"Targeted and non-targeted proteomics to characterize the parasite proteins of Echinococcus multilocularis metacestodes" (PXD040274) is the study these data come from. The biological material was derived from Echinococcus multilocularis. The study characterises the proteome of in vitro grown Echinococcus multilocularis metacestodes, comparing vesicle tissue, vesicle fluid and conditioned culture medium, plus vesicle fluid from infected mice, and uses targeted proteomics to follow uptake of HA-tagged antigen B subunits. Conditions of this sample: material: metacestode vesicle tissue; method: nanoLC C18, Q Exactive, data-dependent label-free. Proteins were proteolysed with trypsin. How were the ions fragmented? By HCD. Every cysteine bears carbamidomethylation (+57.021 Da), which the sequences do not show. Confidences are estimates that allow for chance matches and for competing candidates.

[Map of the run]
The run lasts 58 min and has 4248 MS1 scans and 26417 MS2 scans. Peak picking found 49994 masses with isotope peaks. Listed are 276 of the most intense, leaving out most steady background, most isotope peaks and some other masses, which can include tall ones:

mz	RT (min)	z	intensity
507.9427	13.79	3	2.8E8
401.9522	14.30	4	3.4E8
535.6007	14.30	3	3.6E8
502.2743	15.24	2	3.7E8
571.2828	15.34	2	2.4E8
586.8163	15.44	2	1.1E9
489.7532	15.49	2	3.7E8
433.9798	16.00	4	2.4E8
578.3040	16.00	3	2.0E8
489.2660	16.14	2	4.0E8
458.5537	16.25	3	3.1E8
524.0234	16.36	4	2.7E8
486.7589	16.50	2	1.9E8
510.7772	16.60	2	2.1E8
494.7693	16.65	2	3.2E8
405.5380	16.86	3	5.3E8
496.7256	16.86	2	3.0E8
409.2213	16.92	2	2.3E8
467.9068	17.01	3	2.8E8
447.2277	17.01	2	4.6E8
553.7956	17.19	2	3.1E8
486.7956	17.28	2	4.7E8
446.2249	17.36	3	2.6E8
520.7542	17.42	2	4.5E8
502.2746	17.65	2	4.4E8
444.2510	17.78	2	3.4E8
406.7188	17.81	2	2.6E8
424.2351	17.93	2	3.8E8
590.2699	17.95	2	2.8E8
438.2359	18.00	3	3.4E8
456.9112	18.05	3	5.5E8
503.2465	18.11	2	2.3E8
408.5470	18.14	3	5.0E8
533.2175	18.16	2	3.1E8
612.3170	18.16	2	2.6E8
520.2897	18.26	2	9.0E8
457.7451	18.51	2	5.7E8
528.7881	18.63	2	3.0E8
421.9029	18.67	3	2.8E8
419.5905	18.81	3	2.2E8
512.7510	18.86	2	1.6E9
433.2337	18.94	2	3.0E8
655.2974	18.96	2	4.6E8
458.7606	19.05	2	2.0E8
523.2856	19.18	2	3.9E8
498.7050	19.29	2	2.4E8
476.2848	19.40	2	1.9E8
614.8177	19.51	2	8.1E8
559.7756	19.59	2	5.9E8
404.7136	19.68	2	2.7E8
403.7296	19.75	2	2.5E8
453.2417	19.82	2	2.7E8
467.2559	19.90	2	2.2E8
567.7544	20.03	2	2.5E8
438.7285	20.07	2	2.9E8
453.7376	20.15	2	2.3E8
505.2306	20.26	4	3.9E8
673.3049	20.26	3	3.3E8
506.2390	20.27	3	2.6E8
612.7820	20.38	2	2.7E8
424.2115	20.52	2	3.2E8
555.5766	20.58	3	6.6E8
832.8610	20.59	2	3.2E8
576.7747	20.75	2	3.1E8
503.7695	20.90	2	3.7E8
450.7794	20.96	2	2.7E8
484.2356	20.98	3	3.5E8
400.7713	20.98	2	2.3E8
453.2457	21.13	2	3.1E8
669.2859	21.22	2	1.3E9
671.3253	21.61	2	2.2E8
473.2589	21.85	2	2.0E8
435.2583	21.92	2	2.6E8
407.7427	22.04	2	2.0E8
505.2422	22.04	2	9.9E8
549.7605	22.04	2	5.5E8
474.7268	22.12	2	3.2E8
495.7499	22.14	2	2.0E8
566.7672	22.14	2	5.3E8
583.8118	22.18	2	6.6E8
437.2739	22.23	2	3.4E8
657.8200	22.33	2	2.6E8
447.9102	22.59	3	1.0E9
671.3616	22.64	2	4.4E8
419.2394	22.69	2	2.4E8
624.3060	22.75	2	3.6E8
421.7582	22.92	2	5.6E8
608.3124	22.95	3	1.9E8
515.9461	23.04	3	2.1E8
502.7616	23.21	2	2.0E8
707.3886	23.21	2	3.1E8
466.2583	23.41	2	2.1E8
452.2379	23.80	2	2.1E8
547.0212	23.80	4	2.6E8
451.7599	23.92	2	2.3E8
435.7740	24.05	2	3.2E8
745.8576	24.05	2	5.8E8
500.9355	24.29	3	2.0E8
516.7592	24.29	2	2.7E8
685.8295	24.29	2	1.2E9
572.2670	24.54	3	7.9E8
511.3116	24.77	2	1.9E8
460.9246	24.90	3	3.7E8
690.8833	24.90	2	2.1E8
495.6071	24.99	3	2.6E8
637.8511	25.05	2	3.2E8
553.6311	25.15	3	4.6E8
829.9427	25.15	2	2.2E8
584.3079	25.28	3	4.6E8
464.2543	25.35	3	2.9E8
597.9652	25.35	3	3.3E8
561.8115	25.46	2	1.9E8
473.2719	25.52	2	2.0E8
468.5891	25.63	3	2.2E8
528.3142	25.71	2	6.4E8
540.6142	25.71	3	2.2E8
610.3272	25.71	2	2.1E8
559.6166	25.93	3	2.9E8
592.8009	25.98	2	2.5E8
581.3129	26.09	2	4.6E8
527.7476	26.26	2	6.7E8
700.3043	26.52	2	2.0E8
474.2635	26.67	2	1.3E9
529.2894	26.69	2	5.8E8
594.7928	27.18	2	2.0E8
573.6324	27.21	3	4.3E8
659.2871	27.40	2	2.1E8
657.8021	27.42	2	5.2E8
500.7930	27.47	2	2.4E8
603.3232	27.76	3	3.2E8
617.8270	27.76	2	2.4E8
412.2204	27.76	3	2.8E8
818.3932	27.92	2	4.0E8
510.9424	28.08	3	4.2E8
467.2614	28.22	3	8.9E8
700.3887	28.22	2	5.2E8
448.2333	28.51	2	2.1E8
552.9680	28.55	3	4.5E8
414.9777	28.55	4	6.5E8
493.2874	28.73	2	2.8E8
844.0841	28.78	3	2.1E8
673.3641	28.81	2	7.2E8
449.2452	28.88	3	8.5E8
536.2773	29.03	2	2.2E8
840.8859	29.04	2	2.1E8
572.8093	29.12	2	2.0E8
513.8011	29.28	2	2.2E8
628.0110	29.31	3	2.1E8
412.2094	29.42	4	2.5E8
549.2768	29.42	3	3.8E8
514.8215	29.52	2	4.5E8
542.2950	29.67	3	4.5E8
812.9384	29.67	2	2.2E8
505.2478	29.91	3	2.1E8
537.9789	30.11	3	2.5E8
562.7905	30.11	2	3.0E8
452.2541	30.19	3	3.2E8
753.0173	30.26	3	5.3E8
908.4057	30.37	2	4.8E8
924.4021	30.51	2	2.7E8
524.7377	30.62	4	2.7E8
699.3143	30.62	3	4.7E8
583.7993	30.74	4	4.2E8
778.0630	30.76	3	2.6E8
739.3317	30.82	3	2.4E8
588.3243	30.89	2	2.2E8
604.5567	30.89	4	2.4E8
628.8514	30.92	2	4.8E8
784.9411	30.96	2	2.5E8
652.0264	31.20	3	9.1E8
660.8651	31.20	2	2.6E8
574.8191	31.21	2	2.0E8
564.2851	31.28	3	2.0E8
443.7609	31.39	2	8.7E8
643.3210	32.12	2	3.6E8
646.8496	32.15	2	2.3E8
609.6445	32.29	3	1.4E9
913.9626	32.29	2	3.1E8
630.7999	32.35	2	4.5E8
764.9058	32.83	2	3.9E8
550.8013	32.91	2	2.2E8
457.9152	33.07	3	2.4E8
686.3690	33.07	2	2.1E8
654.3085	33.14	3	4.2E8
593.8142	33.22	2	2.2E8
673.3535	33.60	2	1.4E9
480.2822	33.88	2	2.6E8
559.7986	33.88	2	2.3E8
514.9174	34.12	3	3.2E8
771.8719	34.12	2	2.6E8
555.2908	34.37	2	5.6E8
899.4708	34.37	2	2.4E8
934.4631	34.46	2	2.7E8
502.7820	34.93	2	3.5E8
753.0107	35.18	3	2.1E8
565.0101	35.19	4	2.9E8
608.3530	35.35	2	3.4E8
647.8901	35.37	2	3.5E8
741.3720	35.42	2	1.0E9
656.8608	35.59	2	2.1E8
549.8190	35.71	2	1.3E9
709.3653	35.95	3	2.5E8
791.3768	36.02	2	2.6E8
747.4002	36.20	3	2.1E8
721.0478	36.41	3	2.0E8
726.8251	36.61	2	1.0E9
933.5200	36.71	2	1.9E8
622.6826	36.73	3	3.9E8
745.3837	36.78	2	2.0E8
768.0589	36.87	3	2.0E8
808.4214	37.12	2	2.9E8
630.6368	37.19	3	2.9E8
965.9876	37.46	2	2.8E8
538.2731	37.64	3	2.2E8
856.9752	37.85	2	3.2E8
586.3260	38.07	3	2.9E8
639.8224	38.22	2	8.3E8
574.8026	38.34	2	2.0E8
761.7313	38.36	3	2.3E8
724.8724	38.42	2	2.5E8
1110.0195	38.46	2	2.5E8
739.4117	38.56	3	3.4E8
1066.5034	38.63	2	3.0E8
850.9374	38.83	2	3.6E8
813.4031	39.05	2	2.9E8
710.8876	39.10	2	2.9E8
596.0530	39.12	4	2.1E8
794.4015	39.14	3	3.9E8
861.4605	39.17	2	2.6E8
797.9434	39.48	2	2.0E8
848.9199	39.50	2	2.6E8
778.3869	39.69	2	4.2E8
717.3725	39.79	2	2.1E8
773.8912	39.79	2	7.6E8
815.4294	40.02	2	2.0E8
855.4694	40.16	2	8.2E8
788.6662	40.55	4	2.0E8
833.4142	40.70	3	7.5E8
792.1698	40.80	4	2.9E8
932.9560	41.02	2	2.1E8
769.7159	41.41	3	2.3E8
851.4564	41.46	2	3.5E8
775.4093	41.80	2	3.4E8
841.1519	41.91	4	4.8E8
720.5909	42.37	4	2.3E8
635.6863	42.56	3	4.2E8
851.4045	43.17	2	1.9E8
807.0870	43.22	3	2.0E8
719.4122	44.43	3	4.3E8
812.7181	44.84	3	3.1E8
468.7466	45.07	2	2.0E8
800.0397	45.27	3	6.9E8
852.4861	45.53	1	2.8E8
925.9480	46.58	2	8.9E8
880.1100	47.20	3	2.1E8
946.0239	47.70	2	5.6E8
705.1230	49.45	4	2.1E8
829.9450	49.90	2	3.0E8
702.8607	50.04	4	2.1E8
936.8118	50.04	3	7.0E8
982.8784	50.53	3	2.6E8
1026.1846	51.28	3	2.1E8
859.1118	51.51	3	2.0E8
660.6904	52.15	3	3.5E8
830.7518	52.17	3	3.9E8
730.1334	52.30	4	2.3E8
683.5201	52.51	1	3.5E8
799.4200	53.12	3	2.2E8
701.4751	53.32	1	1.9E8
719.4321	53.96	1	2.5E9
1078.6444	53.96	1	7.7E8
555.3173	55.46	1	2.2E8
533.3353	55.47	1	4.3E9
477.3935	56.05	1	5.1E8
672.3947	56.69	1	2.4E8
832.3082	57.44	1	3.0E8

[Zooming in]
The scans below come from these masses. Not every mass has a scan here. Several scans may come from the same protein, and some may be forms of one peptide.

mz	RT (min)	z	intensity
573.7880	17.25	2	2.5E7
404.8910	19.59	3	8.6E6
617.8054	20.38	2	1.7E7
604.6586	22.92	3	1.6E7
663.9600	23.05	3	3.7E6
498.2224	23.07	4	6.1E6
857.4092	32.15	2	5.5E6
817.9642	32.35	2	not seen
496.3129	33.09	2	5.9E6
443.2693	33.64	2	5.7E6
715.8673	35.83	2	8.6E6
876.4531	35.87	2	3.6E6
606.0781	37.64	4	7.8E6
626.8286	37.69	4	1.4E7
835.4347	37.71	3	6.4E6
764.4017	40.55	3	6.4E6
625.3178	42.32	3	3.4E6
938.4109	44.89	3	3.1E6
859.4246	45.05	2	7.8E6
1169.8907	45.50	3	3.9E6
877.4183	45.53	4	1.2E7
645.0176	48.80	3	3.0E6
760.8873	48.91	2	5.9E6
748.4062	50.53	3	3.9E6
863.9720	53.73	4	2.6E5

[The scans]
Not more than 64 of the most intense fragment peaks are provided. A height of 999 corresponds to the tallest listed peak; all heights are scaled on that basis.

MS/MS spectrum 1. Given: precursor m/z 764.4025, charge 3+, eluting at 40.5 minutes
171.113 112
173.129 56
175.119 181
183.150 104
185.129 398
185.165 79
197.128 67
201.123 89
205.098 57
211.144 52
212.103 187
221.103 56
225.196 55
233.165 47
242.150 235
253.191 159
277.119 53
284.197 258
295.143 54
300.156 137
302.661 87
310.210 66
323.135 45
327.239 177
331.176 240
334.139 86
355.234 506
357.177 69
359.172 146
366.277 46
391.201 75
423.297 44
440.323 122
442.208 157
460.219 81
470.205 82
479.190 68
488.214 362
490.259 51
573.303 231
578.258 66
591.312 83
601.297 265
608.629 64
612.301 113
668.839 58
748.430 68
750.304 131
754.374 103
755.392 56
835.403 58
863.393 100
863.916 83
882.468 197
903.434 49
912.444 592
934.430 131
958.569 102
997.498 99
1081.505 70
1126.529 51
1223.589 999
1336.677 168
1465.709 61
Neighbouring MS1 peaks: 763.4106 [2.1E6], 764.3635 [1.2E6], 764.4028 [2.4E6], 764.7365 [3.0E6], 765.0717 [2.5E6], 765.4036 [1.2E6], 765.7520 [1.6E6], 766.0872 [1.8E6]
Annotation: 175.119 (y1); 490.259 (y4); 591.312 (y5); 754.374 (y6); 882.468 (y7); 997.498 (y8); 1126.529 (y9); 1223.589 (y10); 612.301 (y10++); 1336.677 (y11); 668.839 (y11++); 1465.709 (y12); 835.403 (y14++); 863.916 (y15++); 912.444 (y16++); 185.129 (b2); 355.234 (b4); 573.303 (y5-H2O); 903.434 (y16-H2O++); 327.239 (a4); 171.113 (int. IG); 173.129 (int. TV-CO); 183.150 (int. IP-CO); 201.123 (int. TV); 205.098 (int. GF); 211.144 (int. IP); 212.103 (int. PGG); 242.150 (int. AIG); 277.119 (int. FE); 284.197 (int. IGI); 334.139 (int. GFE); 359.172 (int. PGGF); 488.214 (int. PGGFE); 601.297 (int. PGGFEL)
Putative peptide: LAIGIPGGFELPEDKYTVSER, 98%
From: Ubiquitin carboxyl-terminal hydrolase (EmuJ_000095700, A0A087VYJ9)
Looks chimeric with: IADFFALGDVCDGK, 2+, precursor 764.36. Ions: 300.156 (b3); 479.190 (y4); 578.258 (y5); 750.304 (y7); 863.393 (y8); 934.430 (y9); 1081.505 (y10)

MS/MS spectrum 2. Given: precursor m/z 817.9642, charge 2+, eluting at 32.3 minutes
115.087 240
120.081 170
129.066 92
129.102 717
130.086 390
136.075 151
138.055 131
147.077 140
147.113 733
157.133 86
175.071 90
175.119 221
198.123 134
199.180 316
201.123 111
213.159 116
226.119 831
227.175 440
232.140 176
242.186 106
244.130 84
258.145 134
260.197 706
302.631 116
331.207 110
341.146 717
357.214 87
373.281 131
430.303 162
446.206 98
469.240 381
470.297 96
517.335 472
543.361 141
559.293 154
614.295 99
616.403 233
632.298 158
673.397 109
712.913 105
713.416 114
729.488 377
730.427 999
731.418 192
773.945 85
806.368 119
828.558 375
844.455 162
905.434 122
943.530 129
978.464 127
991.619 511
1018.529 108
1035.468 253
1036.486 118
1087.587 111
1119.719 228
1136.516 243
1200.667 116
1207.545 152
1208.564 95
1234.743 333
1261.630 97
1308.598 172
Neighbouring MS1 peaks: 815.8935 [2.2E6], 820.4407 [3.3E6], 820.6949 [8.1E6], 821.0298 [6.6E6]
Annotation: 147.113 (y1); 260.197 (y2); 373.281 (y3); 430.303 (y4); 517.335 (y5); 616.403 (y6); 729.488 (y7); 828.558 (y8); 991.619 (y9); 1119.719 (y10); 1234.743 (y11); 730.427 (y13++); 773.945 (y14++); 175.071 (b2); 806.368 (b7); 905.434 (b8); 1018.529 (b9); 559.293 (b10++); 129.102 (y1-H2O); 130.086 (y1-NH3); 242.186 (y2-H2O); 673.397 (y12-NH3++); 147.077 (a2); 244.130 (a3); 198.123 (int. PQ-CO); 199.180 (int. II-CO); 213.159 (int. VL); 226.119 (int. PQ); 227.175 (int. II); 258.145 (int. SGI); 341.146 (int. PQD); 357.214 (int. LVSG); 469.240 (int. PQDK); 136.075 (Imm-Y)
Putative peptide: SSPQDKYVLVSGIIK with an M+1 precursor, 99%
From: Calcium-transporting ATPase (EmuJ_001191500, A0A068XUQ1)

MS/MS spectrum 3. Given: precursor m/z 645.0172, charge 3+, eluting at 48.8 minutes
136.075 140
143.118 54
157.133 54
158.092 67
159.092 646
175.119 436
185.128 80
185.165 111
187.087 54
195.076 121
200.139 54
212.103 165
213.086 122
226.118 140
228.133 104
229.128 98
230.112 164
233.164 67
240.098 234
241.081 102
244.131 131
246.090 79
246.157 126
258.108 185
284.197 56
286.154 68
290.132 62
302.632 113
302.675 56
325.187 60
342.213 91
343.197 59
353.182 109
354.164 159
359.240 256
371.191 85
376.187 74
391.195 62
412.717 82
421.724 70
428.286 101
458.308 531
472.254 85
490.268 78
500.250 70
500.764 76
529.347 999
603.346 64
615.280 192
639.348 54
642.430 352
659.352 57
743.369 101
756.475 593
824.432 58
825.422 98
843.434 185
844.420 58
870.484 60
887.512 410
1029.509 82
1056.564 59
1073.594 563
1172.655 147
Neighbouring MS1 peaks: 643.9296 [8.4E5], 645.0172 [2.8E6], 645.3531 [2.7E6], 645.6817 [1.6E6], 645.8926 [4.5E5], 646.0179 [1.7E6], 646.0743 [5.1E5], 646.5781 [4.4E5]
Annotation: 175.119 (y1); 246.157 (y2); 359.240 (y3); 458.308 (y4); 529.347 (y5); 642.430 (y6); 756.475 (y7); 887.512 (y8); 1073.594 (y9); 1172.655 (y10); 258.108 (b2); 371.191 (b3); 158.092 (y1-NH3); 229.128 (y2-NH3); 342.213 (y3-NH3); 870.484 (y8-NH3); 1056.564 (y9-NH3); 240.098 (b2-H2O); 241.081 (b2-NH3); 353.182 (b3-H2O); 354.164 (b3-NH3); 500.250 (b4-H2O); 615.280 (b5-H2O); 743.369 (b6-H2O); 843.434 (b7-NH3); 421.724 (b7-H2O++); 1029.509 (b8-NH3); 230.112 (a2); 343.197 (a3); 639.348 (p-NH3+++); 157.133 (int. LA-CO); 185.128 (int. LA); 200.139 (int. NL-CO); 228.133 (int. NL); 244.131 (int. DK); 246.090 (int. MN); 284.197 (int. LAV); 286.154 (int. VW); 376.187 (int. LFD); 391.195 (int. FDK); 490.268 (int. FDKV); 159.092 (Imm-W)
Putative peptide: QELFDKVWMNLAVLAR, 99%
From: Calcium-transporting ATPase (EmuJ_001191500, A0A068XUQ1)

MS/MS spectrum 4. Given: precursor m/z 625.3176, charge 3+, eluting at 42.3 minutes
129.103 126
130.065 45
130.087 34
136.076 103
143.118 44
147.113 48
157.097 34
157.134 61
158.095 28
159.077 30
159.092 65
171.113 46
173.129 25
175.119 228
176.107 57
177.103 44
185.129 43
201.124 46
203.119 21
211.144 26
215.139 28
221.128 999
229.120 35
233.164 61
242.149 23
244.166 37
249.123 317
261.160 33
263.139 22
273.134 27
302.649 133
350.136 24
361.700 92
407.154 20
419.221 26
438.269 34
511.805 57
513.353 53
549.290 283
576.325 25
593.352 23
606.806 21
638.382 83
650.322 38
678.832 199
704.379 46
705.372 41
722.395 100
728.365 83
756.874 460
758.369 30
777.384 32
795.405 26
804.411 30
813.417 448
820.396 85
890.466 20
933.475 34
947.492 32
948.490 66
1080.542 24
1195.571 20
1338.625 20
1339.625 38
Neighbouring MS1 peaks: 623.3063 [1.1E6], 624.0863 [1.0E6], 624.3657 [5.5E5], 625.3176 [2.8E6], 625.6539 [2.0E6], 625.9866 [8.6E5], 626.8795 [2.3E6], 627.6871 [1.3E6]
Annotation: 175.119 (y1); 593.352 (y4); 722.395 (y5); 361.700 (y5++); 549.290 (y8++); 606.806 (y9++); 650.322 (y10++); 678.832 (y11++); 728.365 (y12++); 756.874 (y13++); 813.417 (y14++); 249.123 (b2); 777.384 (b8); 158.095 (y1-NH3); 576.325 (y4-NH3); 704.379 (y5-H2O); 705.372 (y5-NH3); 820.396 (y6-NH3); 933.475 (y7-NH3); 1080.542 (y8-NH3); 1195.571 (y9-NH3); 1339.625 (y11-NH3); 804.411 (y14-H2O++); 221.128 (a2); 129.103 (int. GV-CO); 143.118 (int. LG-CO); 157.097 (int. GV); 171.113 (int. LG); 201.124 (int. ID-CO); 229.120 (int. ID); 233.164 (int. FL-CO); 261.160 (int. FL); 263.139 (int. YV); 350.136 (int. SDF); 407.154 (int. GSDF); 136.076 (Imm-Y)
Putative peptide: TFLGVGSDFIDEYVRR, 99%
From: Ubiquitin carboxyl-terminal hydrolase (EmuJ_000095700, A0A087VYJ9)

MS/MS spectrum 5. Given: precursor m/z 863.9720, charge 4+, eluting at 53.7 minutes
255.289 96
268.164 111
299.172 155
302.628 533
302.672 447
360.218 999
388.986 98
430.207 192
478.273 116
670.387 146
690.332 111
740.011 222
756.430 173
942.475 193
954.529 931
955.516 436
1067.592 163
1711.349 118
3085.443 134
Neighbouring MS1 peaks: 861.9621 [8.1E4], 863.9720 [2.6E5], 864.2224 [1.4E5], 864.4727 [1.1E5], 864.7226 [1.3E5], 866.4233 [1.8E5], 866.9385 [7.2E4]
Annotation: 756.430 (y6); 954.529 (y8); 1067.592 (y9); 299.172 (b3); 430.207 (b4); 942.475 (b8)
Putative peptide: AVQMLWVNLIMDTLASLALATELPTPELLER with an M+1 precursor, 60%
From: Calcium-transporting ATPase (EmuJ_001191500, A0A068XUQ1), if the peptide is right

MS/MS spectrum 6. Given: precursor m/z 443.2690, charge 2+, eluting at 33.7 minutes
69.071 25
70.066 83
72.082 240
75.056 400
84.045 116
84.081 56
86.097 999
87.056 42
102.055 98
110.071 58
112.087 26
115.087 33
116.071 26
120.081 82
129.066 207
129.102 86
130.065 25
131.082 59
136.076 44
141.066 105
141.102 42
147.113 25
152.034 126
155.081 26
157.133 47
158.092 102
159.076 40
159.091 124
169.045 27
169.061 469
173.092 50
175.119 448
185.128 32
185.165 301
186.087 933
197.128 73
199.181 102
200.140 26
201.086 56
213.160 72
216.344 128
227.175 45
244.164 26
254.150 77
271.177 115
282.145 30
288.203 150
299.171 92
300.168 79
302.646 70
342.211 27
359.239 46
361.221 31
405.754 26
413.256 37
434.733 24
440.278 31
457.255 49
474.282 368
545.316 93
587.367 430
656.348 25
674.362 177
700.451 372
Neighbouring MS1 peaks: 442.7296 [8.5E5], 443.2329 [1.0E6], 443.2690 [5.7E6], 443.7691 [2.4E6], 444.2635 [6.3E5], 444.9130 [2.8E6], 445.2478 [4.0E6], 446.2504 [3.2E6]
Annotation: 175.119 (y1); 288.203 (y2); 474.282 (y3); 587.367 (y4); 700.451 (y5); 186.087 (b2); 299.171 (b3); 457.255 (y3-NH3); 169.061 (b2-NH3); 282.145 (b3-NH3); 158.092 (a2); 271.177 (a3); 199.181 (int. IL-CO); 227.175 (int. IL); 300.168 (int. LW); 413.256 (int. ILW); 84.045 (Imm-Q-NH3); 86.097 (Imm-L/I); 112.087 (Imm-R-NH3); 159.091 (Imm-W)
Putative peptide: GQILWLR, 75% or GQILWIR, 25%
I/L variants: identical fragment masses.
From: Calcium-transporting ATPase (EmuJ_001191500, A0A068XUQ1)

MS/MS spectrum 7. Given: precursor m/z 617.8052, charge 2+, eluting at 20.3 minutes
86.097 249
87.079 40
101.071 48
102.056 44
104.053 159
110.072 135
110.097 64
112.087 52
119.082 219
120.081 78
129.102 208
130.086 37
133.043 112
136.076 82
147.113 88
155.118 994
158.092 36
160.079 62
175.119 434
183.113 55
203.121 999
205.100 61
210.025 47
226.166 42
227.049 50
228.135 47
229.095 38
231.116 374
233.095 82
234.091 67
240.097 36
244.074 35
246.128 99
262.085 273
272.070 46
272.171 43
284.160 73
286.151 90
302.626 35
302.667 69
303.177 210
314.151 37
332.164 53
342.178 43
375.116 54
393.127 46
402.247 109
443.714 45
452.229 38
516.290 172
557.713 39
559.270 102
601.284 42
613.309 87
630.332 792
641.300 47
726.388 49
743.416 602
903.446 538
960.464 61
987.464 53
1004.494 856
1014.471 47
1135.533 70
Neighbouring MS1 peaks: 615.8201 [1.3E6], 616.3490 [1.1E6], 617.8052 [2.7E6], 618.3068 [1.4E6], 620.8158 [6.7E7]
Annotation: 175.119 (y1); 303.177 (y2); 402.247 (y3); 516.290 (y4); 630.332 (y5); 743.416 (y6); 903.446 (y7); 452.229 (y7++); 1004.494 (y8); 1135.533 (y9); 231.116 (b2); 332.164 (b3); 158.092 (y1-NH3); 286.151 (y2-NH3); 613.309 (y5-NH3); 726.388 (y6-NH3); 443.714 (y7-NH3++); 987.464 (y8-NH3); 559.270 (y9-H2O++); 314.151 (b3-H2O); 203.121 (a2); 205.100 (int. MT-CO); 228.135 (int. IN); 229.095 (int. NN); 233.095 (int. MT); 234.091 (int. TC-CO); 244.074 (int. TC-H2O); 262.085 (int. TC); 342.178 (int. INN); 375.116 (int. MTC-H2O); 393.127 (int. MTC); 86.097 (Imm-L/I); 101.071 (Imm-Q); 104.053 (Imm-M); 112.087 (Imm-R-NH3); 133.043 (Imm-C(cam))
Putative peptide: VMTCINNVQR, 99%
From: Ubiquitin carboxyl-terminal hydrolase (EmuJ_000095700, A0A087VYJ9)

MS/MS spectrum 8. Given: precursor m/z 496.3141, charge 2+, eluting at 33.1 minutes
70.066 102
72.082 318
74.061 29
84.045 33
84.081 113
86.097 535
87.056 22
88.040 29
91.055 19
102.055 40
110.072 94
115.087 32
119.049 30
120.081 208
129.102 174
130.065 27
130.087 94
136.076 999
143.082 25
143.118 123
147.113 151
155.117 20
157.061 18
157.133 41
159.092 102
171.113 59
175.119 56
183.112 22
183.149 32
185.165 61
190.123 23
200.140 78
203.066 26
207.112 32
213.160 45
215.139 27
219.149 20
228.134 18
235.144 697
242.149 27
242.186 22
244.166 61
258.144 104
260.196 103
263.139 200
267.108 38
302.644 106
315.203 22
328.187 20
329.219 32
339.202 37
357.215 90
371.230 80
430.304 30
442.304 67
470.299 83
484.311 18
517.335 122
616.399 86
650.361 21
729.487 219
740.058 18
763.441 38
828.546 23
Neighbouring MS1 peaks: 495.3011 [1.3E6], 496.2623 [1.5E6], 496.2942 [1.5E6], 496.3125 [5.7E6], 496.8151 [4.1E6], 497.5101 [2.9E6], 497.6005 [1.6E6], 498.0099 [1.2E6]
Annotation: 147.113 (y1); 260.196 (y2); 430.304 (y4); 517.335 (y5); 616.399 (y6); 729.487 (y7); 263.139 (b2); 129.102 (y1-H2O); 130.087 (y1-NH3); 242.186 (y2-H2O); 235.144 (a2); 143.118 (int. GI-CO); 171.113 (int. GI); 185.165 (int. VL-CO); 213.160 (int. VL); 258.144 (int. SGI); 357.215 (int. LVSG); 371.230 (int. SGII); 72.082 (Imm-V); 84.081 (Imm-K-NH3); 86.097 (Imm-L/I); 136.076 (Imm-Y)
Putative peptide: YVLVSGIIK, 99%
From: Calcium-transporting ATPase (EmuJ_001191500, A0A068XUQ1)

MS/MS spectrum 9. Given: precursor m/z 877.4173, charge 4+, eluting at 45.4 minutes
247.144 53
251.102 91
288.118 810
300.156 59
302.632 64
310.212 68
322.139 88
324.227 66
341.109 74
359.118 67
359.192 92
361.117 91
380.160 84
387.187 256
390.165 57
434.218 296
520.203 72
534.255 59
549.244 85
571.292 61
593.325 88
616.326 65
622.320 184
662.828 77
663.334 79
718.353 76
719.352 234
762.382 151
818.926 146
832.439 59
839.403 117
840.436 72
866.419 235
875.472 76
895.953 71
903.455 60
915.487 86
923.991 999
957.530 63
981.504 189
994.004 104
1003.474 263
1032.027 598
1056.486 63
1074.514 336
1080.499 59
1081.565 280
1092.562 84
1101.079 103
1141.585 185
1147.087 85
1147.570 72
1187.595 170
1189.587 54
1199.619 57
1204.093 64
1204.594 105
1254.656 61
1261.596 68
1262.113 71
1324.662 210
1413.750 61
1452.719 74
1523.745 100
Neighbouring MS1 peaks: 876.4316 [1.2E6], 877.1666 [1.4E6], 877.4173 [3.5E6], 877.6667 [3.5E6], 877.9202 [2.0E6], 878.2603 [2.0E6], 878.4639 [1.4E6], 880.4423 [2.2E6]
Annotation: 434.218 (y3); 549.244 (y4); 719.352 (y6); 866.419 (y7); 1003.474 (y8); 1074.514 (y9); 1187.595 (y10); 1324.662 (y11); 662.828 (y11++); 1452.719 (y12); 1523.745 (y13); 762.382 (y13++); 818.926 (y14++); 875.472 (y15++); 923.991 (y16++); 616.326 (y16+++); 981.504 (y17++); 1032.027 (y18++); 1081.565 (y19++); 1147.087 (y20++); 1204.093 (y21++); 1261.596 (y22++); 288.118 (b3); 387.187 (b4); 534.255 (b5); 1056.486 (y9-H2O); 718.353 (y12-NH3++); 915.487 (y16-NH3++); 359.192 (a4); 247.144 (int. VF); 251.102 (int. SY); 300.156 (int. AEV); 322.139 (int. SYA); 324.227 (int. PLL); 341.109 (int. EDN-H2O); 359.118 (int. EDN); 361.117 (int. DNM); 663.334 (y11++ isotope); 1204.594 (y21++ isotope)
Putative peptide: SAEVFSYAEDNMVTDPLLAQHLAHFGIDMQR with an M+1 precursor, 50% or SAEVFSYAEDN[+0.9840]MVTDPLLAQHLAHFGIDMQR, 45%
Deamidation and a 13C precursor both add about 1 Da.
From: Ubiquitin carboxyl-terminal hydrolase (EmuJ_000095700, A0A087VYJ9)

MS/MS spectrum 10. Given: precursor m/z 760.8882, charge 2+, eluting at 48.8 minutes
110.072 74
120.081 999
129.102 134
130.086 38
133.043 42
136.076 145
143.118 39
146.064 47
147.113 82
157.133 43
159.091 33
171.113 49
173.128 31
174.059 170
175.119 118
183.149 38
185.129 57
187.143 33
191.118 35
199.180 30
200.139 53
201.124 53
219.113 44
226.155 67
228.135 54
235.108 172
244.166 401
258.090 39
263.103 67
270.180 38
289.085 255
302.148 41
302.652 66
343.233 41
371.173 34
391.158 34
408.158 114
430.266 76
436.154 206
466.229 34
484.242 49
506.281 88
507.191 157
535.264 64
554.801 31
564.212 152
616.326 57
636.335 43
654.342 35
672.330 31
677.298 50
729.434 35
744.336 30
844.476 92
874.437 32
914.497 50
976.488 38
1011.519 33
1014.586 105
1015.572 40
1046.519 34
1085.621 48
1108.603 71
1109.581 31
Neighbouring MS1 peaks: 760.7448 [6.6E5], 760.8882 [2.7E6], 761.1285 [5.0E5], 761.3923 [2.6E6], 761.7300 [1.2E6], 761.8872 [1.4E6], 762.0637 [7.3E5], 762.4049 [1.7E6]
Annotation: 147.113 (y1); 244.166 (y2); 343.233 (y3); 430.266 (y4); 844.476 (y8); 1014.586 (y10); 1085.621 (y11); 174.059 (b1); 289.085 (b2); 436.154 (b3); 507.191 (b4); 564.212 (b5); 677.298 (b6); 129.102 (y1-H2O); 130.086 (y1-NH3); 226.155 (y2-H2O); 146.064 (a1); 408.158 (a3); 143.118 (int. GI-CO); 171.113 (int. GI); 173.128 (int. SL-CO); 191.118 (int. FA-CO); 201.124 (int. SL); 219.113 (int. FA); 235.108 (int. DF-CO); 263.103 (int. DF); 120.081 (Imm-F)
Putative peptide: [+42.0106]-MDFAGIDSLVSVPK, 99%
From: Ubiquitin carboxyl-terminal hydrolase (EmuJ_000095700, A0A087VYJ9)

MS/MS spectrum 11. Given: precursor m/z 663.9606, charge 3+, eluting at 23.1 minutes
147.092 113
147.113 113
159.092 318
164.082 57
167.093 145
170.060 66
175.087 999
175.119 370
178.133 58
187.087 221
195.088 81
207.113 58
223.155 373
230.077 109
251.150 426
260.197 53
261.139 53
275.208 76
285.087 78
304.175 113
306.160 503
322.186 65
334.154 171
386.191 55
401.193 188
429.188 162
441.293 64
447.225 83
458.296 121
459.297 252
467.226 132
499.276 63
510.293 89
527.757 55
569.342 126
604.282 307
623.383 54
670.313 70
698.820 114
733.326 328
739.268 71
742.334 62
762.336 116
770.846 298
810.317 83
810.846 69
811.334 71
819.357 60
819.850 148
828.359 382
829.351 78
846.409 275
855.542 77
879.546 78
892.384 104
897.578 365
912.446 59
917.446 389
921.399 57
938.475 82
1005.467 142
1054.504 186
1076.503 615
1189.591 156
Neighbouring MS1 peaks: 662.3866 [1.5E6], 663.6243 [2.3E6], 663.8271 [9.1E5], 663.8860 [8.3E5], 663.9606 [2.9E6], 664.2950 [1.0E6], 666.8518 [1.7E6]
Annotation: 175.119 (y1); 467.226 (y3); 604.282 (y4); 733.326 (y5); 846.409 (y6); 917.446 (y7); 1054.504 (y8); 527.757 (y8++); 670.313 (y11++); 698.820 (y12++); 742.334 (y13++); 770.846 (y14++); 828.359 (y15++); 921.399 (y16++); 334.154 (b2); 762.336 (y14-NH3++); 819.357 (y15-H2O++); 819.850 (y15-NH3++); 306.160 (a2); 322.186 (int. HAI); 159.092 (Imm-W)
Putative peptide: FWDGSGGNNHAIEHYER with an M+1 precursor, 99%
From: Ubiquitin carboxyl-terminal hydrolase (EmuJ_000095700, A0A087VYJ9)

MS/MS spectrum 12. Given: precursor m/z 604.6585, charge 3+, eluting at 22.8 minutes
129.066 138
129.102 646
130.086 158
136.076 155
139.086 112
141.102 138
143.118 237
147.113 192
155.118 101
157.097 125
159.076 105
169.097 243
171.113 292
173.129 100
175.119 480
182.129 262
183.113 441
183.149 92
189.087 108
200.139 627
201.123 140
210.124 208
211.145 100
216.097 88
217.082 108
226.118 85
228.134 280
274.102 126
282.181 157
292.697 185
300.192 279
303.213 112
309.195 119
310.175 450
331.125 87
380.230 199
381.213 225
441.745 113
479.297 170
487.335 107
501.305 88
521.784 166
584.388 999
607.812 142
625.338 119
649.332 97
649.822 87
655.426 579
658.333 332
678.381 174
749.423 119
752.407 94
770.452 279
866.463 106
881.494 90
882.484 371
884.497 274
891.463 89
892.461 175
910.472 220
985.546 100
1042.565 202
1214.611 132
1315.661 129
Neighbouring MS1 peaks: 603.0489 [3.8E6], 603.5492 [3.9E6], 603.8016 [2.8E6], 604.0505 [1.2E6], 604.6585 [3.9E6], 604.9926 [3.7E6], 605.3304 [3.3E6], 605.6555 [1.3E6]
Annotation: 175.119 (y1); 303.213 (y2); 487.335 (y4); 584.388 (y5); 292.697 (y5++); 655.426 (y6); 770.452 (y7); 884.497 (y8); 985.546 (y9); 1042.565 (y10); 521.784 (y10++); 1214.611 (y12); 607.812 (y12++); 1315.661 (y13); 658.333 (y13++); 228.134 (b2); 649.332 (y13-H2O++); 649.822 (y13-NH3++); 210.124 (b2-H2O); 309.195 (b3-H2O); 310.175 (b3-NH3); 380.230 (b4-H2O); 381.213 (b4-NH3); 479.297 (b5-H2O); 200.139 (a2); 141.102 (int. AP-CO); 143.118 (int. VA-CO); 159.076 (int. TG); 169.097 (int. AP); 171.113 (int. VA); 173.129 (int. VT-CO); 183.113 (int. VT-H2O); 201.123 (int. VT); 216.097 (int. TN); 274.102 (int. TGD); 282.181 (int. PAL); 331.125 (int. TND)
Putative peptide: QVVAVTGDGTNDAPALKR, 99%
From: Calcium-transporting ATPase (EmuJ_001191500, A0A068XUQ1)

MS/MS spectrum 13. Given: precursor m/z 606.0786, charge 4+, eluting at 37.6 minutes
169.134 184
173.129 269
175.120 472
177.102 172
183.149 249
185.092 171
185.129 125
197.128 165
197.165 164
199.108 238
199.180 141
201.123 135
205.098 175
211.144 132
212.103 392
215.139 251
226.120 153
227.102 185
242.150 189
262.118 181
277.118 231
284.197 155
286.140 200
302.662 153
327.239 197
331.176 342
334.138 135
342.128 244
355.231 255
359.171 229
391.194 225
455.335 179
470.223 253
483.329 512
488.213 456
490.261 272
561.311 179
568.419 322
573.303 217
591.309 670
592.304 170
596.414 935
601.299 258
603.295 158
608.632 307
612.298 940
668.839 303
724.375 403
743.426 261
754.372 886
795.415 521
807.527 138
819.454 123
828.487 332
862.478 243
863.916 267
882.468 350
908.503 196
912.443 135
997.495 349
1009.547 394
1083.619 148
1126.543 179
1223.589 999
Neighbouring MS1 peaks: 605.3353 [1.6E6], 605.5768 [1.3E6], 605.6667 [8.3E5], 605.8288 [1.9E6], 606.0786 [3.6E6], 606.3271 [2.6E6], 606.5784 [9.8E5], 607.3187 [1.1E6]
Annotation: 175.120 (y1); 391.194 (y3); 490.261 (y4); 591.309 (y5); 754.372 (y6); 882.468 (y7); 997.495 (y8); 1126.543 (y9); 1223.589 (y10); 612.298 (y10++); 668.839 (y11++); 863.916 (y15++); 912.443 (y16++); 608.632 (y16+++); 483.329 (b5); 596.414 (b6); 1083.619 (b11); 573.303 (y5-H2O); 603.295 (y10-H2O++); 455.335 (a5); 568.419 (a6); 173.129 (int. TV-CO); 177.102 (int. GF-CO); 183.149 (int. IP-CO); 185.129 (int. LA); 199.108 (int. PE-CO); 201.123 (int. TV); 205.098 (int. GF); 211.144 (int. IP); 212.103 (int. PGG); 227.102 (int. PE); 242.150 (int. AIG); 262.118 (int. GGF); 277.118 (int. FE); 284.197 (int. IGI); 334.138 (int. GFE); 342.128 (int. PED); 355.231 (int. LAIG); 359.171 (int. PGGF); 470.223 (int. PEDK); 488.213 (int. PGGFE); 601.299 (int. PGGFEL)
Putative peptide: KLAIGIPGGFELPEDKYTVSER with an M+2 precursor, 99%
From: Ubiquitin carboxyl-terminal hydrolase (EmuJ_000095700, A0A087VYJ9)

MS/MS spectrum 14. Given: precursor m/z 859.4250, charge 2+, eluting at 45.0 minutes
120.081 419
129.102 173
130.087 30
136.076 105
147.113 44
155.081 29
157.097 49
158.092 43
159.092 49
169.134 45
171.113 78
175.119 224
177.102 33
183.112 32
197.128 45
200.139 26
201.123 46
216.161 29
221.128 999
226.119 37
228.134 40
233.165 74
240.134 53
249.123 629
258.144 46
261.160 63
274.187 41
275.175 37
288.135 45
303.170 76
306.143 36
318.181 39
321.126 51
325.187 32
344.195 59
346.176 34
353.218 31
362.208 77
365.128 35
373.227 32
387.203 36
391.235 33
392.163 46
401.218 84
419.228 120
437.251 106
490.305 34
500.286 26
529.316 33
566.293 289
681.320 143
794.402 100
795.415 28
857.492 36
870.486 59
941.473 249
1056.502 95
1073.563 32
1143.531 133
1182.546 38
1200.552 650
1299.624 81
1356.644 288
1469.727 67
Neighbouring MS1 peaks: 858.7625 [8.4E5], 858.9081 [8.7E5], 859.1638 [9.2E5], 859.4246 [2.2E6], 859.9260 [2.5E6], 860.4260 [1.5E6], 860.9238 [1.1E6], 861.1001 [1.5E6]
Relative to scan 4, the neutral mass is about 156.10 Da lighter. Shared peaks include that scan's b2 and y1. Moved by the same mass: that scan's y4 to 437.251 (y3 here), y5 to 566.293 (y4 here).
Annotation: 175.119 (y1); 274.187 (y2); 437.251 (y3); 566.293 (y4); 681.320 (y5); 794.402 (y6); 941.473 (y7); 1056.502 (y8); 1143.531 (y9); 1200.552 (y10); 1299.624 (y11); 1356.644 (y12); 1469.727 (y13); 249.123 (b2); 362.208 (b3); 419.228 (b4); 158.092 (y1-NH3); 1182.546 (y10-H2O); 344.195 (b3-H2O); 401.218 (b4-H2O); 500.286 (b5-H2O); 221.128 (a2); 391.235 (a4); 129.102 (int. GV-CO); 157.097 (int. GV); 171.113 (int. LG); 233.165 (int. FL-CO); 261.160 (int. FL); 318.181 (int. FLG); 120.081 (Imm-F); 136.076 (Imm-Y)
Putative peptide: TFLGVGSDFIDEYVR, 99%
From: Ubiquitin carboxyl-terminal hydrolase (EmuJ_000095700, A0A087VYJ9)

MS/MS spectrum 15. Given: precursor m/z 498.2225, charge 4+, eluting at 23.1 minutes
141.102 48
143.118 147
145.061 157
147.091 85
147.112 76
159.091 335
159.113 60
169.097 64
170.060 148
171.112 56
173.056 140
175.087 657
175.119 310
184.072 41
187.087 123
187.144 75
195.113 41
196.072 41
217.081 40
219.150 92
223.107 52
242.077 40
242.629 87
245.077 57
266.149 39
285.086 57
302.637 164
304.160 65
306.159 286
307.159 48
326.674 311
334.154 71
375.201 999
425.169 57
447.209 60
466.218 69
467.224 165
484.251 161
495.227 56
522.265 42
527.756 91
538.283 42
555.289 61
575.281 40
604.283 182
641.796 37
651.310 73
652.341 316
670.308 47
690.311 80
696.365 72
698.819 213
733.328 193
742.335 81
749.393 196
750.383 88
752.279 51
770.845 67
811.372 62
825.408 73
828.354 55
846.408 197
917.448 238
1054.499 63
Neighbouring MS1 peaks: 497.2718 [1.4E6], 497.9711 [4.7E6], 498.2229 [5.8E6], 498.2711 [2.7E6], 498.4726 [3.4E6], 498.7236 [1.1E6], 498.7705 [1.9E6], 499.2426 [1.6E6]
Annotation: 175.119 (y1); 304.160 (y2); 467.224 (y3); 604.283 (y4); 733.328 (y5); 846.408 (y6); 917.448 (y7); 1054.499 (y8); 527.756 (y8++); 641.796 (y10++); 670.308 (y11++); 447.209 (y11+++); 698.819 (y12++); 466.218 (y12+++); 742.335 (y13++); 495.227 (y13+++); 770.845 (y14++); 828.354 (y15++); 334.154 (b2); 690.311 (y12-NH3++); 306.159 (a2); 159.091 (Imm-W)
Putative peptide: FWDGSGGNNHAIEHYER with an M+1 precursor, 99%
From: Ubiquitin carboxyl-terminal hydrolase (EmuJ_000095700, A0A087VYJ9)

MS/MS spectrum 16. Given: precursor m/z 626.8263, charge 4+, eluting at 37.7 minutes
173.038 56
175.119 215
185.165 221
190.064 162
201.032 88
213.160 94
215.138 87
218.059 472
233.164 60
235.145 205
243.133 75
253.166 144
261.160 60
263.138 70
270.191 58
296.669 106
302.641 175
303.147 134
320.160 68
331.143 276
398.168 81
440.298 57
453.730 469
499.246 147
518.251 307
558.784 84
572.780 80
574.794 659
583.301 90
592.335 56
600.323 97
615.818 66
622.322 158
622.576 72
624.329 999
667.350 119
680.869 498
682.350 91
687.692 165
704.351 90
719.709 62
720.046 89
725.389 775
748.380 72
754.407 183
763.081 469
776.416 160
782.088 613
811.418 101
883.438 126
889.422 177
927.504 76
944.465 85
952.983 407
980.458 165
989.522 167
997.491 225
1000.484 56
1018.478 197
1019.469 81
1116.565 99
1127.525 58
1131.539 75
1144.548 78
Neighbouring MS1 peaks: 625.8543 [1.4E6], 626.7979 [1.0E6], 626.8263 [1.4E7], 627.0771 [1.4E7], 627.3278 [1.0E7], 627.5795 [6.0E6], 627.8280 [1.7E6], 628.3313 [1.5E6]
Annotation: 175.119 (y1); 592.335 (y4); 296.669 (y4++); 453.730 (y7++); 518.251 (y8++); 574.794 (y9++); 624.329 (y10++); 680.869 (y11++); 811.418 (y13++); 952.983 (y16++); 687.692 (y17+++); 725.389 (y18+++); 763.081 (y19+++); 782.088 (y20+++); 218.059 (b2); 331.143 (b3); 600.323 (b5); 754.407 (b7); 883.438 (b8); 997.491 (b9); 499.246 (b9++); 1144.548 (b10); 572.780 (b10++); 704.351 (y5-NH3); 889.422 (y7-NH3); 1018.478 (y8-NH3); 615.818 (y10-NH3++); 944.465 (y16-NH3++); 583.301 (b5-NH3); 980.458 (b9-NH3); 1127.525 (b10-NH3); 190.064 (a2); 303.147 (a3); 1116.565 (a10); 622.322 (p-H2O++++); 622.576 (p-NH3++++); 185.165 (int. LV-CO); 213.160 (int. LV); 215.138 (int. LE-CO); 233.164 (int. FL-CO); 243.133 (int. LE); 261.160 (int. FL); 270.191 (int. LR); 398.168 (int. PGEN); 440.298 (int. GILR)
Putative peptide: CGILRPGENFLVLEGQEFNRR, 99%
From: Calcium-transporting ATPase (EmuJ_001191500, A0A068XUQ1)

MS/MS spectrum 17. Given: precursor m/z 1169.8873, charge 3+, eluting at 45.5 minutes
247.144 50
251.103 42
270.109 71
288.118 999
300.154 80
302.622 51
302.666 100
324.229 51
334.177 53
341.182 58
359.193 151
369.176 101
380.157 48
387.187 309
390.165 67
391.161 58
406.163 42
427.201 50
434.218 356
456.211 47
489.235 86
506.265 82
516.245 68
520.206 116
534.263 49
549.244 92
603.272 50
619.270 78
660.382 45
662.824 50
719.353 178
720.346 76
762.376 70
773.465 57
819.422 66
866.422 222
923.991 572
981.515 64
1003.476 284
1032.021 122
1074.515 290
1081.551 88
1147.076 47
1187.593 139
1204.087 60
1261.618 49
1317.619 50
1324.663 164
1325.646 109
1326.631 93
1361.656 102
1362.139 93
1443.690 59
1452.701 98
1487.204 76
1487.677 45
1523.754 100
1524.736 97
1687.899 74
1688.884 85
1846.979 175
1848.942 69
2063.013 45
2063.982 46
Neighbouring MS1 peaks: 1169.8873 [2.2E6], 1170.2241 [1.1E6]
Annotation: 434.218 (y3); 549.244 (y4); 719.353 (y6); 866.422 (y7); 1003.476 (y8); 1074.515 (y9); 1187.593 (y10); 1324.663 (y11); 662.824 (y11++); 1452.701 (y12); 1523.754 (y13); 762.376 (y13++); 1846.979 (y16); 923.991 (y16++); 981.515 (y17++); 2063.013 (y18); 1032.021 (y18++); 1081.551 (y19++); 1147.076 (y20++); 1326.631 (y23++); 1362.139 (y24++); 1443.690 (y25++); 1487.204 (y26++); 288.118 (b3); 387.187 (b4); 534.263 (b5); 1317.619 (y23-H2O++); 270.109 (b3-H2O); 369.176 (b4-H2O); 516.245 (b5-H2O); 603.272 (b6-H2O); 359.193 (a4); 247.144 (int. VF); 251.103 (int. SY); 300.154 (int. AEV); 324.229 (int. PLL); 334.177 (int. VFS); 660.382 (int. PLLAQH)
Putative peptide: SAEVFSYAEDN[+0.9840]MVTDPLLAQHLAHFGIDMQR with an M+1 precursor, 50% or SAEVFSYAEDNMVTDPLLAQHLAHFGIDMQR with an M+2 precursor, 40%
Deamidation and a 13C precursor both add about 1 Da.
From: Ubiquitin carboxyl-terminal hydrolase (EmuJ_000095700, A0A087VYJ9)

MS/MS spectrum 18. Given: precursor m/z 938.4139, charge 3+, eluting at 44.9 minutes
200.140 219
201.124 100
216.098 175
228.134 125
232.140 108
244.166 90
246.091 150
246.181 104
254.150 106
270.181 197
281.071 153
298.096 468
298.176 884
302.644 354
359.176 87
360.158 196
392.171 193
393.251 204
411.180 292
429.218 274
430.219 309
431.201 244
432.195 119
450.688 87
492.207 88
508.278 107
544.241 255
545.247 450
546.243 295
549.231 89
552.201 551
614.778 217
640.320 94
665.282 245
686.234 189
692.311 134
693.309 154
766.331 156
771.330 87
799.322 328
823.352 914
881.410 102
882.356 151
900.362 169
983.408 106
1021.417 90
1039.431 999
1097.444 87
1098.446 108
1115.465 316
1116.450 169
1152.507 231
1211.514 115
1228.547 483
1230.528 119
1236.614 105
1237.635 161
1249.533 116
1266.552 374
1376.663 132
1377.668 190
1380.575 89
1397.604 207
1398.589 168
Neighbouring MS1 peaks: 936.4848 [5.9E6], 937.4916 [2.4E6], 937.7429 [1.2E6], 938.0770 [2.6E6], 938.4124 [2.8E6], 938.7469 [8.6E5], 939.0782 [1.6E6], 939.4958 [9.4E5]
Annotation: 232.140 (y2); 392.171 (y3); 552.201 (y4); 665.282 (y5); 766.331 (y6); 823.352 (y7); 1039.431 (y9); 1152.507 (y10); 1266.552 (y11); 1397.604 (y12); 298.096 (b2); 411.180 (b3); 686.234 (b5); 799.322 (b6); 900.362 (b7); 450.688 (b7++); 1115.465 (b9); 1228.547 (b10); 614.778 (b10++); 1021.417 (y9-H2O); 1249.533 (y11-NH3); 1380.575 (y12-NH3); 882.356 (b7-H2O); 983.408 (b8-H2O); 492.207 (b8-H2O++); 1097.444 (b9-H2O); 1098.446 (b9-NH3); 549.231 (b9-H2O++); 1211.514 (b10-NH3); 771.330 (a6); 200.140 (int. NL-CO); 216.098 (int. TN); 228.134 (int. NL); 246.091 (int. MN); 359.176 (int. MNL)
Putative peptide: CHICDLTTNLWMNLTDGTICCGR with an M+2 precursor, 99%
From: Ubiquitin carboxyl-terminal hydrolase (EmuJ_000095700, A0A087VYJ9)

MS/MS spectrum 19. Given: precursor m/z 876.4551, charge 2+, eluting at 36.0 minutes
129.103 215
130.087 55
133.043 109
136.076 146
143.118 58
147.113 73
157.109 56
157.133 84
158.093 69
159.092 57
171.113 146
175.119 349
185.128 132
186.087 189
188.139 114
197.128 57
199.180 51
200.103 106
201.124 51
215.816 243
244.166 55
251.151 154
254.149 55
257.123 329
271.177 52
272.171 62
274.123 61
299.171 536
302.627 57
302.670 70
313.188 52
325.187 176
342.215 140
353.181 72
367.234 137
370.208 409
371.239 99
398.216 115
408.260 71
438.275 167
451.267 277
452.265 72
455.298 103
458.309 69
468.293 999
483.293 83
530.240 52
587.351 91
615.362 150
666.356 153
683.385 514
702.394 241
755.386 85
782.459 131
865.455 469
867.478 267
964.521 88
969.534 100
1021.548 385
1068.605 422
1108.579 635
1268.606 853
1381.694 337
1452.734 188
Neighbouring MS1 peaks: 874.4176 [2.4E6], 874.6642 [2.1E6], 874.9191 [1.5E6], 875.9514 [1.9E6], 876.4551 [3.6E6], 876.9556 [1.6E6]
Annotation: 175.119 (y1); 371.239 (y3); 468.293 (y4); 615.362 (y5); 702.394 (y6); 865.455 (y7); 964.521 (y8); 1021.548 (y9); 1108.579 (y10); 1268.606 (y11); 1381.694 (y12); 1452.734 (y13); 171.113 (b2); 299.171 (b3); 370.208 (b4); 483.293 (b5); 157.109 (y1-H2O); 158.093 (y1-NH3); 451.267 (y4-NH3); 353.181 (b4-NH3); 143.118 (a2); 271.177 (a3); 342.215 (a4); 455.298 (a5); 157.133 (int. AL-CO); 185.128 (int. AL); 186.087 (int. GQ); 197.128 (int. PV); 200.103 (int. QA); 257.123 (int. GQA); 274.123 (int. LC); 313.188 (int. QAL); 133.043 (Imm-C(cam)); 136.076 (Imm-Y)
Putative peptide: LGQALCSGVYSFPPVR with an M+1 precursor, 99%
From: Ubiquitin carboxyl-terminal hydrolase (EmuJ_000095700, A0A087VYJ9)

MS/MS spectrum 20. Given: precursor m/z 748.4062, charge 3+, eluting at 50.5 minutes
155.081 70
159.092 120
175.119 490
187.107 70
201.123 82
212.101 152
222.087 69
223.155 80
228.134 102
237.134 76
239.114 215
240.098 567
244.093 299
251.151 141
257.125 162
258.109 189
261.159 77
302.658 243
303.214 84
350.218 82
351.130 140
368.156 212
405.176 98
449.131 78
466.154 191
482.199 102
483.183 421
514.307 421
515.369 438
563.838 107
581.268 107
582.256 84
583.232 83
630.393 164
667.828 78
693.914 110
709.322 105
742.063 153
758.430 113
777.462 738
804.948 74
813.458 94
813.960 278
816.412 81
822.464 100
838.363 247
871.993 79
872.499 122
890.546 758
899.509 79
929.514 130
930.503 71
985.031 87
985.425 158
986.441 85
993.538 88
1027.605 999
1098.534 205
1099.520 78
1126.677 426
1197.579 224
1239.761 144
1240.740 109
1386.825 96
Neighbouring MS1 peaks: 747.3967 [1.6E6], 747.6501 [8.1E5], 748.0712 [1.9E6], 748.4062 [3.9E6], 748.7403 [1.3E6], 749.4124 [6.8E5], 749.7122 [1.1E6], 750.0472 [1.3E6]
Annotation: 175.119 (y1); 303.214 (y2); 515.369 (y4); 630.393 (y5); 777.462 (y6); 890.546 (y7); 1027.605 (y8); 514.307 (y8++); 1126.677 (y9); 563.838 (y9++); 1239.761 (y10); 1386.825 (y11); 693.914 (y11++); 758.430 (y12++); 822.464 (y13++); 871.993 (y14++); 929.514 (y15++); 993.538 (y16++); 257.125 (b2); 813.458 (y13-H2O++); 813.960 (y13-NH3++); 985.031 (y16-NH3++); 239.114 (b2-H2O); 240.098 (b2-NH3); 368.156 (b3-NH3); 482.199 (b4-H2O); 483.183 (b4-NH3); 581.268 (b5-H2O); 582.256 (b5-NH3); 709.322 (b6-H2O); 838.363 (b7-H2O); 1197.579 (b10-H2O); 667.828 (b11-H2O++); 742.063 (p-H2O+++); 223.155 (int. HL-CO); 228.134 (int. VQ); 237.134 (int. VH); 244.093 (int. QD); 251.151 (int. HL); 258.109 (int. QE); 261.159 (int. FL); 350.218 (int. LVH); 405.176 (int. QEF); 872.499 (y14++ isotope)
Putative peptide: QQQDVQEFLVHLFDLVKR with an M+1 precursor, 99%
From: Ubiquitin carboxyl-terminal hydrolase (EmuJ_000095700, A0A087VYJ9)

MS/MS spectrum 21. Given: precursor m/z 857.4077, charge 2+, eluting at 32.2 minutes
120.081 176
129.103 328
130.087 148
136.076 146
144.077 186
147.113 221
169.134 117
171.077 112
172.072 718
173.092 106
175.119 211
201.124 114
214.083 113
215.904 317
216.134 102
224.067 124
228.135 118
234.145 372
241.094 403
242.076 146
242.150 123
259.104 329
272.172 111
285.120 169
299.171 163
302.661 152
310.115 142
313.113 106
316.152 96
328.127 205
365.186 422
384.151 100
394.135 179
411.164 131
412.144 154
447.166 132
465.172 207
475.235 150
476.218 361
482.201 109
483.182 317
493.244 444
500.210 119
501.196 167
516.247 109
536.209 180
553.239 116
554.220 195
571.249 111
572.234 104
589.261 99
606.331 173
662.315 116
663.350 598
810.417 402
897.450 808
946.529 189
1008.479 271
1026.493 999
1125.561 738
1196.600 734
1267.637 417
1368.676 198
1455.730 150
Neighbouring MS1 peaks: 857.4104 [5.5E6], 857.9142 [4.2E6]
Annotation: 147.113 (y1); 234.145 (y2); 365.186 (y3); 493.244 (y4); 606.331 (y5); 663.350 (y6); 810.417 (y7); 897.450 (y8); 1026.493 (y9); 1125.561 (y10); 1196.600 (y11); 1267.637 (y12); 1368.676 (y13); 172.072 (b2); 259.104 (b3); 589.261 (b7); 129.103 (y1-H2O); 130.087 (y1-NH3); 216.134 (y2-H2O); 475.235 (y4-H2O); 476.218 (y4-NH3); 1008.479 (y9-H2O); 241.094 (b3-H2O); 242.076 (b3-NH3); 328.127 (b4-H2O); 500.210 (b6-H2O); 501.196 (b6-NH3); 571.249 (b7-H2O); 572.234 (b7-NH3); 144.077 (a2); 173.092 (int. TA); 242.150 (int. LQ); 299.171 (int. GLQ); 316.152 (int. VES); 120.081 (Imm-F)
Putative peptide: NGSSTAAVESFGLQMSK, 99%
From: Ubiquitin carboxyl-terminal hydrolase (EmuJ_000095700, A0A087VYJ9)

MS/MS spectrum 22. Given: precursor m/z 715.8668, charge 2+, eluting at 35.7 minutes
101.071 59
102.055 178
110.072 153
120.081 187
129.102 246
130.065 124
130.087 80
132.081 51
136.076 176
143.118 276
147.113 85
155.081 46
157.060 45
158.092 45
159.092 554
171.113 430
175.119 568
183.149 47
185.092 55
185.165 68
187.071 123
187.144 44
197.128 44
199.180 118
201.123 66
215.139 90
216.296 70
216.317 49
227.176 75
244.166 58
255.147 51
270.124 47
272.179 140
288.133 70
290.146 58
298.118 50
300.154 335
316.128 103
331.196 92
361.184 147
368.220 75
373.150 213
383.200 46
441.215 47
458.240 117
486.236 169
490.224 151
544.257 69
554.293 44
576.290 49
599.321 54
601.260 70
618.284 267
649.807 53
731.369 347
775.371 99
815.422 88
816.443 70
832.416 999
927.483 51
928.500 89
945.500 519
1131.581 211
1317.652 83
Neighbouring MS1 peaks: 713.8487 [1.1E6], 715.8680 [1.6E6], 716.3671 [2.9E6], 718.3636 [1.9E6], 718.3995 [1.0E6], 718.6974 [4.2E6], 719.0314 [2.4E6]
Annotation: 175.119 (y1); 290.146 (y2); 361.184 (y3); 490.224 (y4); 618.284 (y5); 731.369 (y6); 832.416 (y7); 945.500 (y8); 1131.581 (y9); 1317.652 (y11); 171.113 (b2); 300.154 (b3); 486.236 (b4); 599.321 (b5); 158.092 (y1-NH3); 601.260 (y5-NH3); 927.483 (y8-H2O); 143.118 (a2); 458.240 (a4); 187.071 (int. GE); 187.144 (int. LT-CO); 197.128 (int. LT-H2O); 215.139 (int. LT); 288.133 (int. EW-CO); 298.118 (int. EW-H2O); 316.128 (int. EW); 373.150 (int. GEW); 101.071 (Imm-Q); 102.055 (Imm-E); 159.092 (Imm-W)
Putative peptide: LGEWLTLQEADR, 99%
From: Ubiquitin carboxyl-terminal hydrolase (EmuJ_000095700, A0A087VYJ9)

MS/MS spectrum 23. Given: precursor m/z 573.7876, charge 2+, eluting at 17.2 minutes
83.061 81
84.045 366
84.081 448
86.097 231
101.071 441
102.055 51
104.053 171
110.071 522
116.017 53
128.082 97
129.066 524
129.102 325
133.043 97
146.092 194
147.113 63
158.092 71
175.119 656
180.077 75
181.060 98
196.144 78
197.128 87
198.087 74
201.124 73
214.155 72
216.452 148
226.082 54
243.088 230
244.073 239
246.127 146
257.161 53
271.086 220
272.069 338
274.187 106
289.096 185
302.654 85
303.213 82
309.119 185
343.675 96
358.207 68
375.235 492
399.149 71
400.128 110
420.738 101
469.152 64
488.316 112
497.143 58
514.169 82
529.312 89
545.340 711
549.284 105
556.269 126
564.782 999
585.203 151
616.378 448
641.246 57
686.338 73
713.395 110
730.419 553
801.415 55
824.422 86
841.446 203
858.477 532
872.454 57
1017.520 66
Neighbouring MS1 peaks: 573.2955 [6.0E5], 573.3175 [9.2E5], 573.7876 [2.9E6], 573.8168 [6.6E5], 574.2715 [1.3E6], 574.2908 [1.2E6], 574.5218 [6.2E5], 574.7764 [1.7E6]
Annotation: 175.119 (y1); 274.187 (y2); 375.235 (y3); 488.316 (y4); 545.340 (y5); 616.378 (y6); 730.419 (y7); 858.477 (y8); 289.096 (b2); 158.092 (y1-NH3); 257.161 (y2-NH3); 358.207 (y3-NH3); 713.395 (y7-NH3); 841.446 (y8-NH3); 420.738 (y8-H2O++); 271.086 (b2-H2O); 272.069 (b2-NH3); 400.128 (b3-NH3); 514.169 (b4-NH3); 585.203 (b5-NH3); 641.246 (b6-H2O); 101.071 (a1); 564.782 (p-H2O++); 129.066 (int. AG); 201.124 (int. TV); 84.045 (Imm-Q-NH3); 86.097 (Imm-L/I); 133.043 (Imm-C(cam))
Putative peptide: QCQNAGITVR, 99%
From: Calcium-transporting ATPase (EmuJ_001191500, A0A068XUQ1)

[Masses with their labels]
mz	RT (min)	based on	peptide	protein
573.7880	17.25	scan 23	QCQNAGITVR	Calcium-transporting ATPase (A0A068XUQ1)
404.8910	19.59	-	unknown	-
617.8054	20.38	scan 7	VMTCINNVQR	Ubiquitin carboxyl-terminal hydrolase (A0A087VYJ9)
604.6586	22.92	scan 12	QVVAVTGDGTNDAPALKR	Calcium-transporting ATPase (A0A068XUQ1)
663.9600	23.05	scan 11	FWDGSGGNNHAIEHYER with an M+1 precursor	Ubiquitin carboxyl-terminal hydrolase (A0A087VYJ9)
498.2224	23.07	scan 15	FWDGSGGNNHAIEHYER with an M+1 precursor	Ubiquitin carboxyl-terminal hydrolase (A0A087VYJ9)
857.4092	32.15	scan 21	NGSSTAAVESFGLQMSK	Ubiquitin carboxyl-terminal hydrolase (A0A087VYJ9)
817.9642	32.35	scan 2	SSPQDKYVLVSGIIK with an M+1 precursor	Calcium-transporting ATPase (A0A068XUQ1)
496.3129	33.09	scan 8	YVLVSGIIK	Calcium-transporting ATPase (A0A068XUQ1)
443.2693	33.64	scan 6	GQILWLR (I or L uncertain)	Calcium-transporting ATPase (A0A068XUQ1)
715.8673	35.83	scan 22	LGEWLTLQEADR	Ubiquitin carboxyl-terminal hydrolase (A0A087VYJ9)
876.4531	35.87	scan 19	LGQALCSGVYSFPPVR with an M+1 precursor	Ubiquitin carboxyl-terminal hydrolase (A0A087VYJ9)
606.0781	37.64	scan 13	KLAIGIPGGFELPEDKYTVSER with an M+2 precursor	Ubiquitin carboxyl-terminal hydrolase (A0A087VYJ9)
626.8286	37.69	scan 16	CGILRPGENFLVLEGQEFNRR	Calcium-transporting ATPase (A0A068XUQ1)
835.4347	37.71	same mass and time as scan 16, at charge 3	CGILRPGENFLVLEGQEFNRR	Calcium-transporting ATPase (A0A068XUQ1)
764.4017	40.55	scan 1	LAIGIPGGFELPEDKYTVSER	Ubiquitin carboxyl-terminal hydrolase (A0A087VYJ9)
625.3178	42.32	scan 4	TFLGVGSDFIDEYVRR	Ubiquitin carboxyl-terminal hydrolase (A0A087VYJ9)
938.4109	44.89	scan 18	CHICDLTTNLWMNLTDGTICCGR with an M+2 precursor	Ubiquitin carboxyl-terminal hydrolase (A0A087VYJ9)
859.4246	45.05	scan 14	TFLGVGSDFIDEYVR	Ubiquitin carboxyl-terminal hydrolase (A0A087VYJ9)
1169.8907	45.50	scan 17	SAEVFSYAEDN[+0.9840]MVTDPLLAQHLAHFGIDMQR with an M+1 precursor (uncertain)	Ubiquitin carboxyl-terminal hydrolase (A0A087VYJ9)
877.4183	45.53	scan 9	SAEVFSYAEDNMVTDPLLAQHLAHFGIDMQR with an M+1 precursor (uncertain)	Ubiquitin carboxyl-terminal hydrolase (A0A087VYJ9)
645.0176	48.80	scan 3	QELFDKVWMNLAVLAR	Calcium-transporting ATPase (A0A068XUQ1)
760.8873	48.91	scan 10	[+42.0106]-MDFAGIDSLVSVPK	Ubiquitin carboxyl-terminal hydrolase (A0A087VYJ9)
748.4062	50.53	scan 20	QQQDVQEFLVHLFDLVKR with an M+1 precursor	Ubiquitin carboxyl-terminal hydrolase (A0A087VYJ9)
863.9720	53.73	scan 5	AVQMLWVNLIMDTLASLALATELPTPELLER with an M+1 precursor (uncertain)	Calcium-transporting ATPase (A0A068XUQ1), if the peptide is right

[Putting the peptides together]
- Scans 1, 4, 7, 9, 10, 11, 13, 14, 15, 17, 18, 19, 20, 21 and 22: 13 peptides of Ubiquitin carboxyl-terminal hydrolase (EmuJ_000095700, A0A087VYJ9). These scans cover residues 1-14, 43-58, 88-109, 147-156, 204-226, 228-244, 260-290, 309-320, 377-409 and 445-462 of its 888 residues.
- Scans 2, 3, 6, 8, 12, 16 and 23: 7 peptides of Calcium-transporting ATPase (EmuJ_001191500, A0A068XUQ1). These scans cover residues 672-681, 698-718, 729-759, 767-784 and 1087-1093 of its 1184 residues. Scan 5 may belong here too.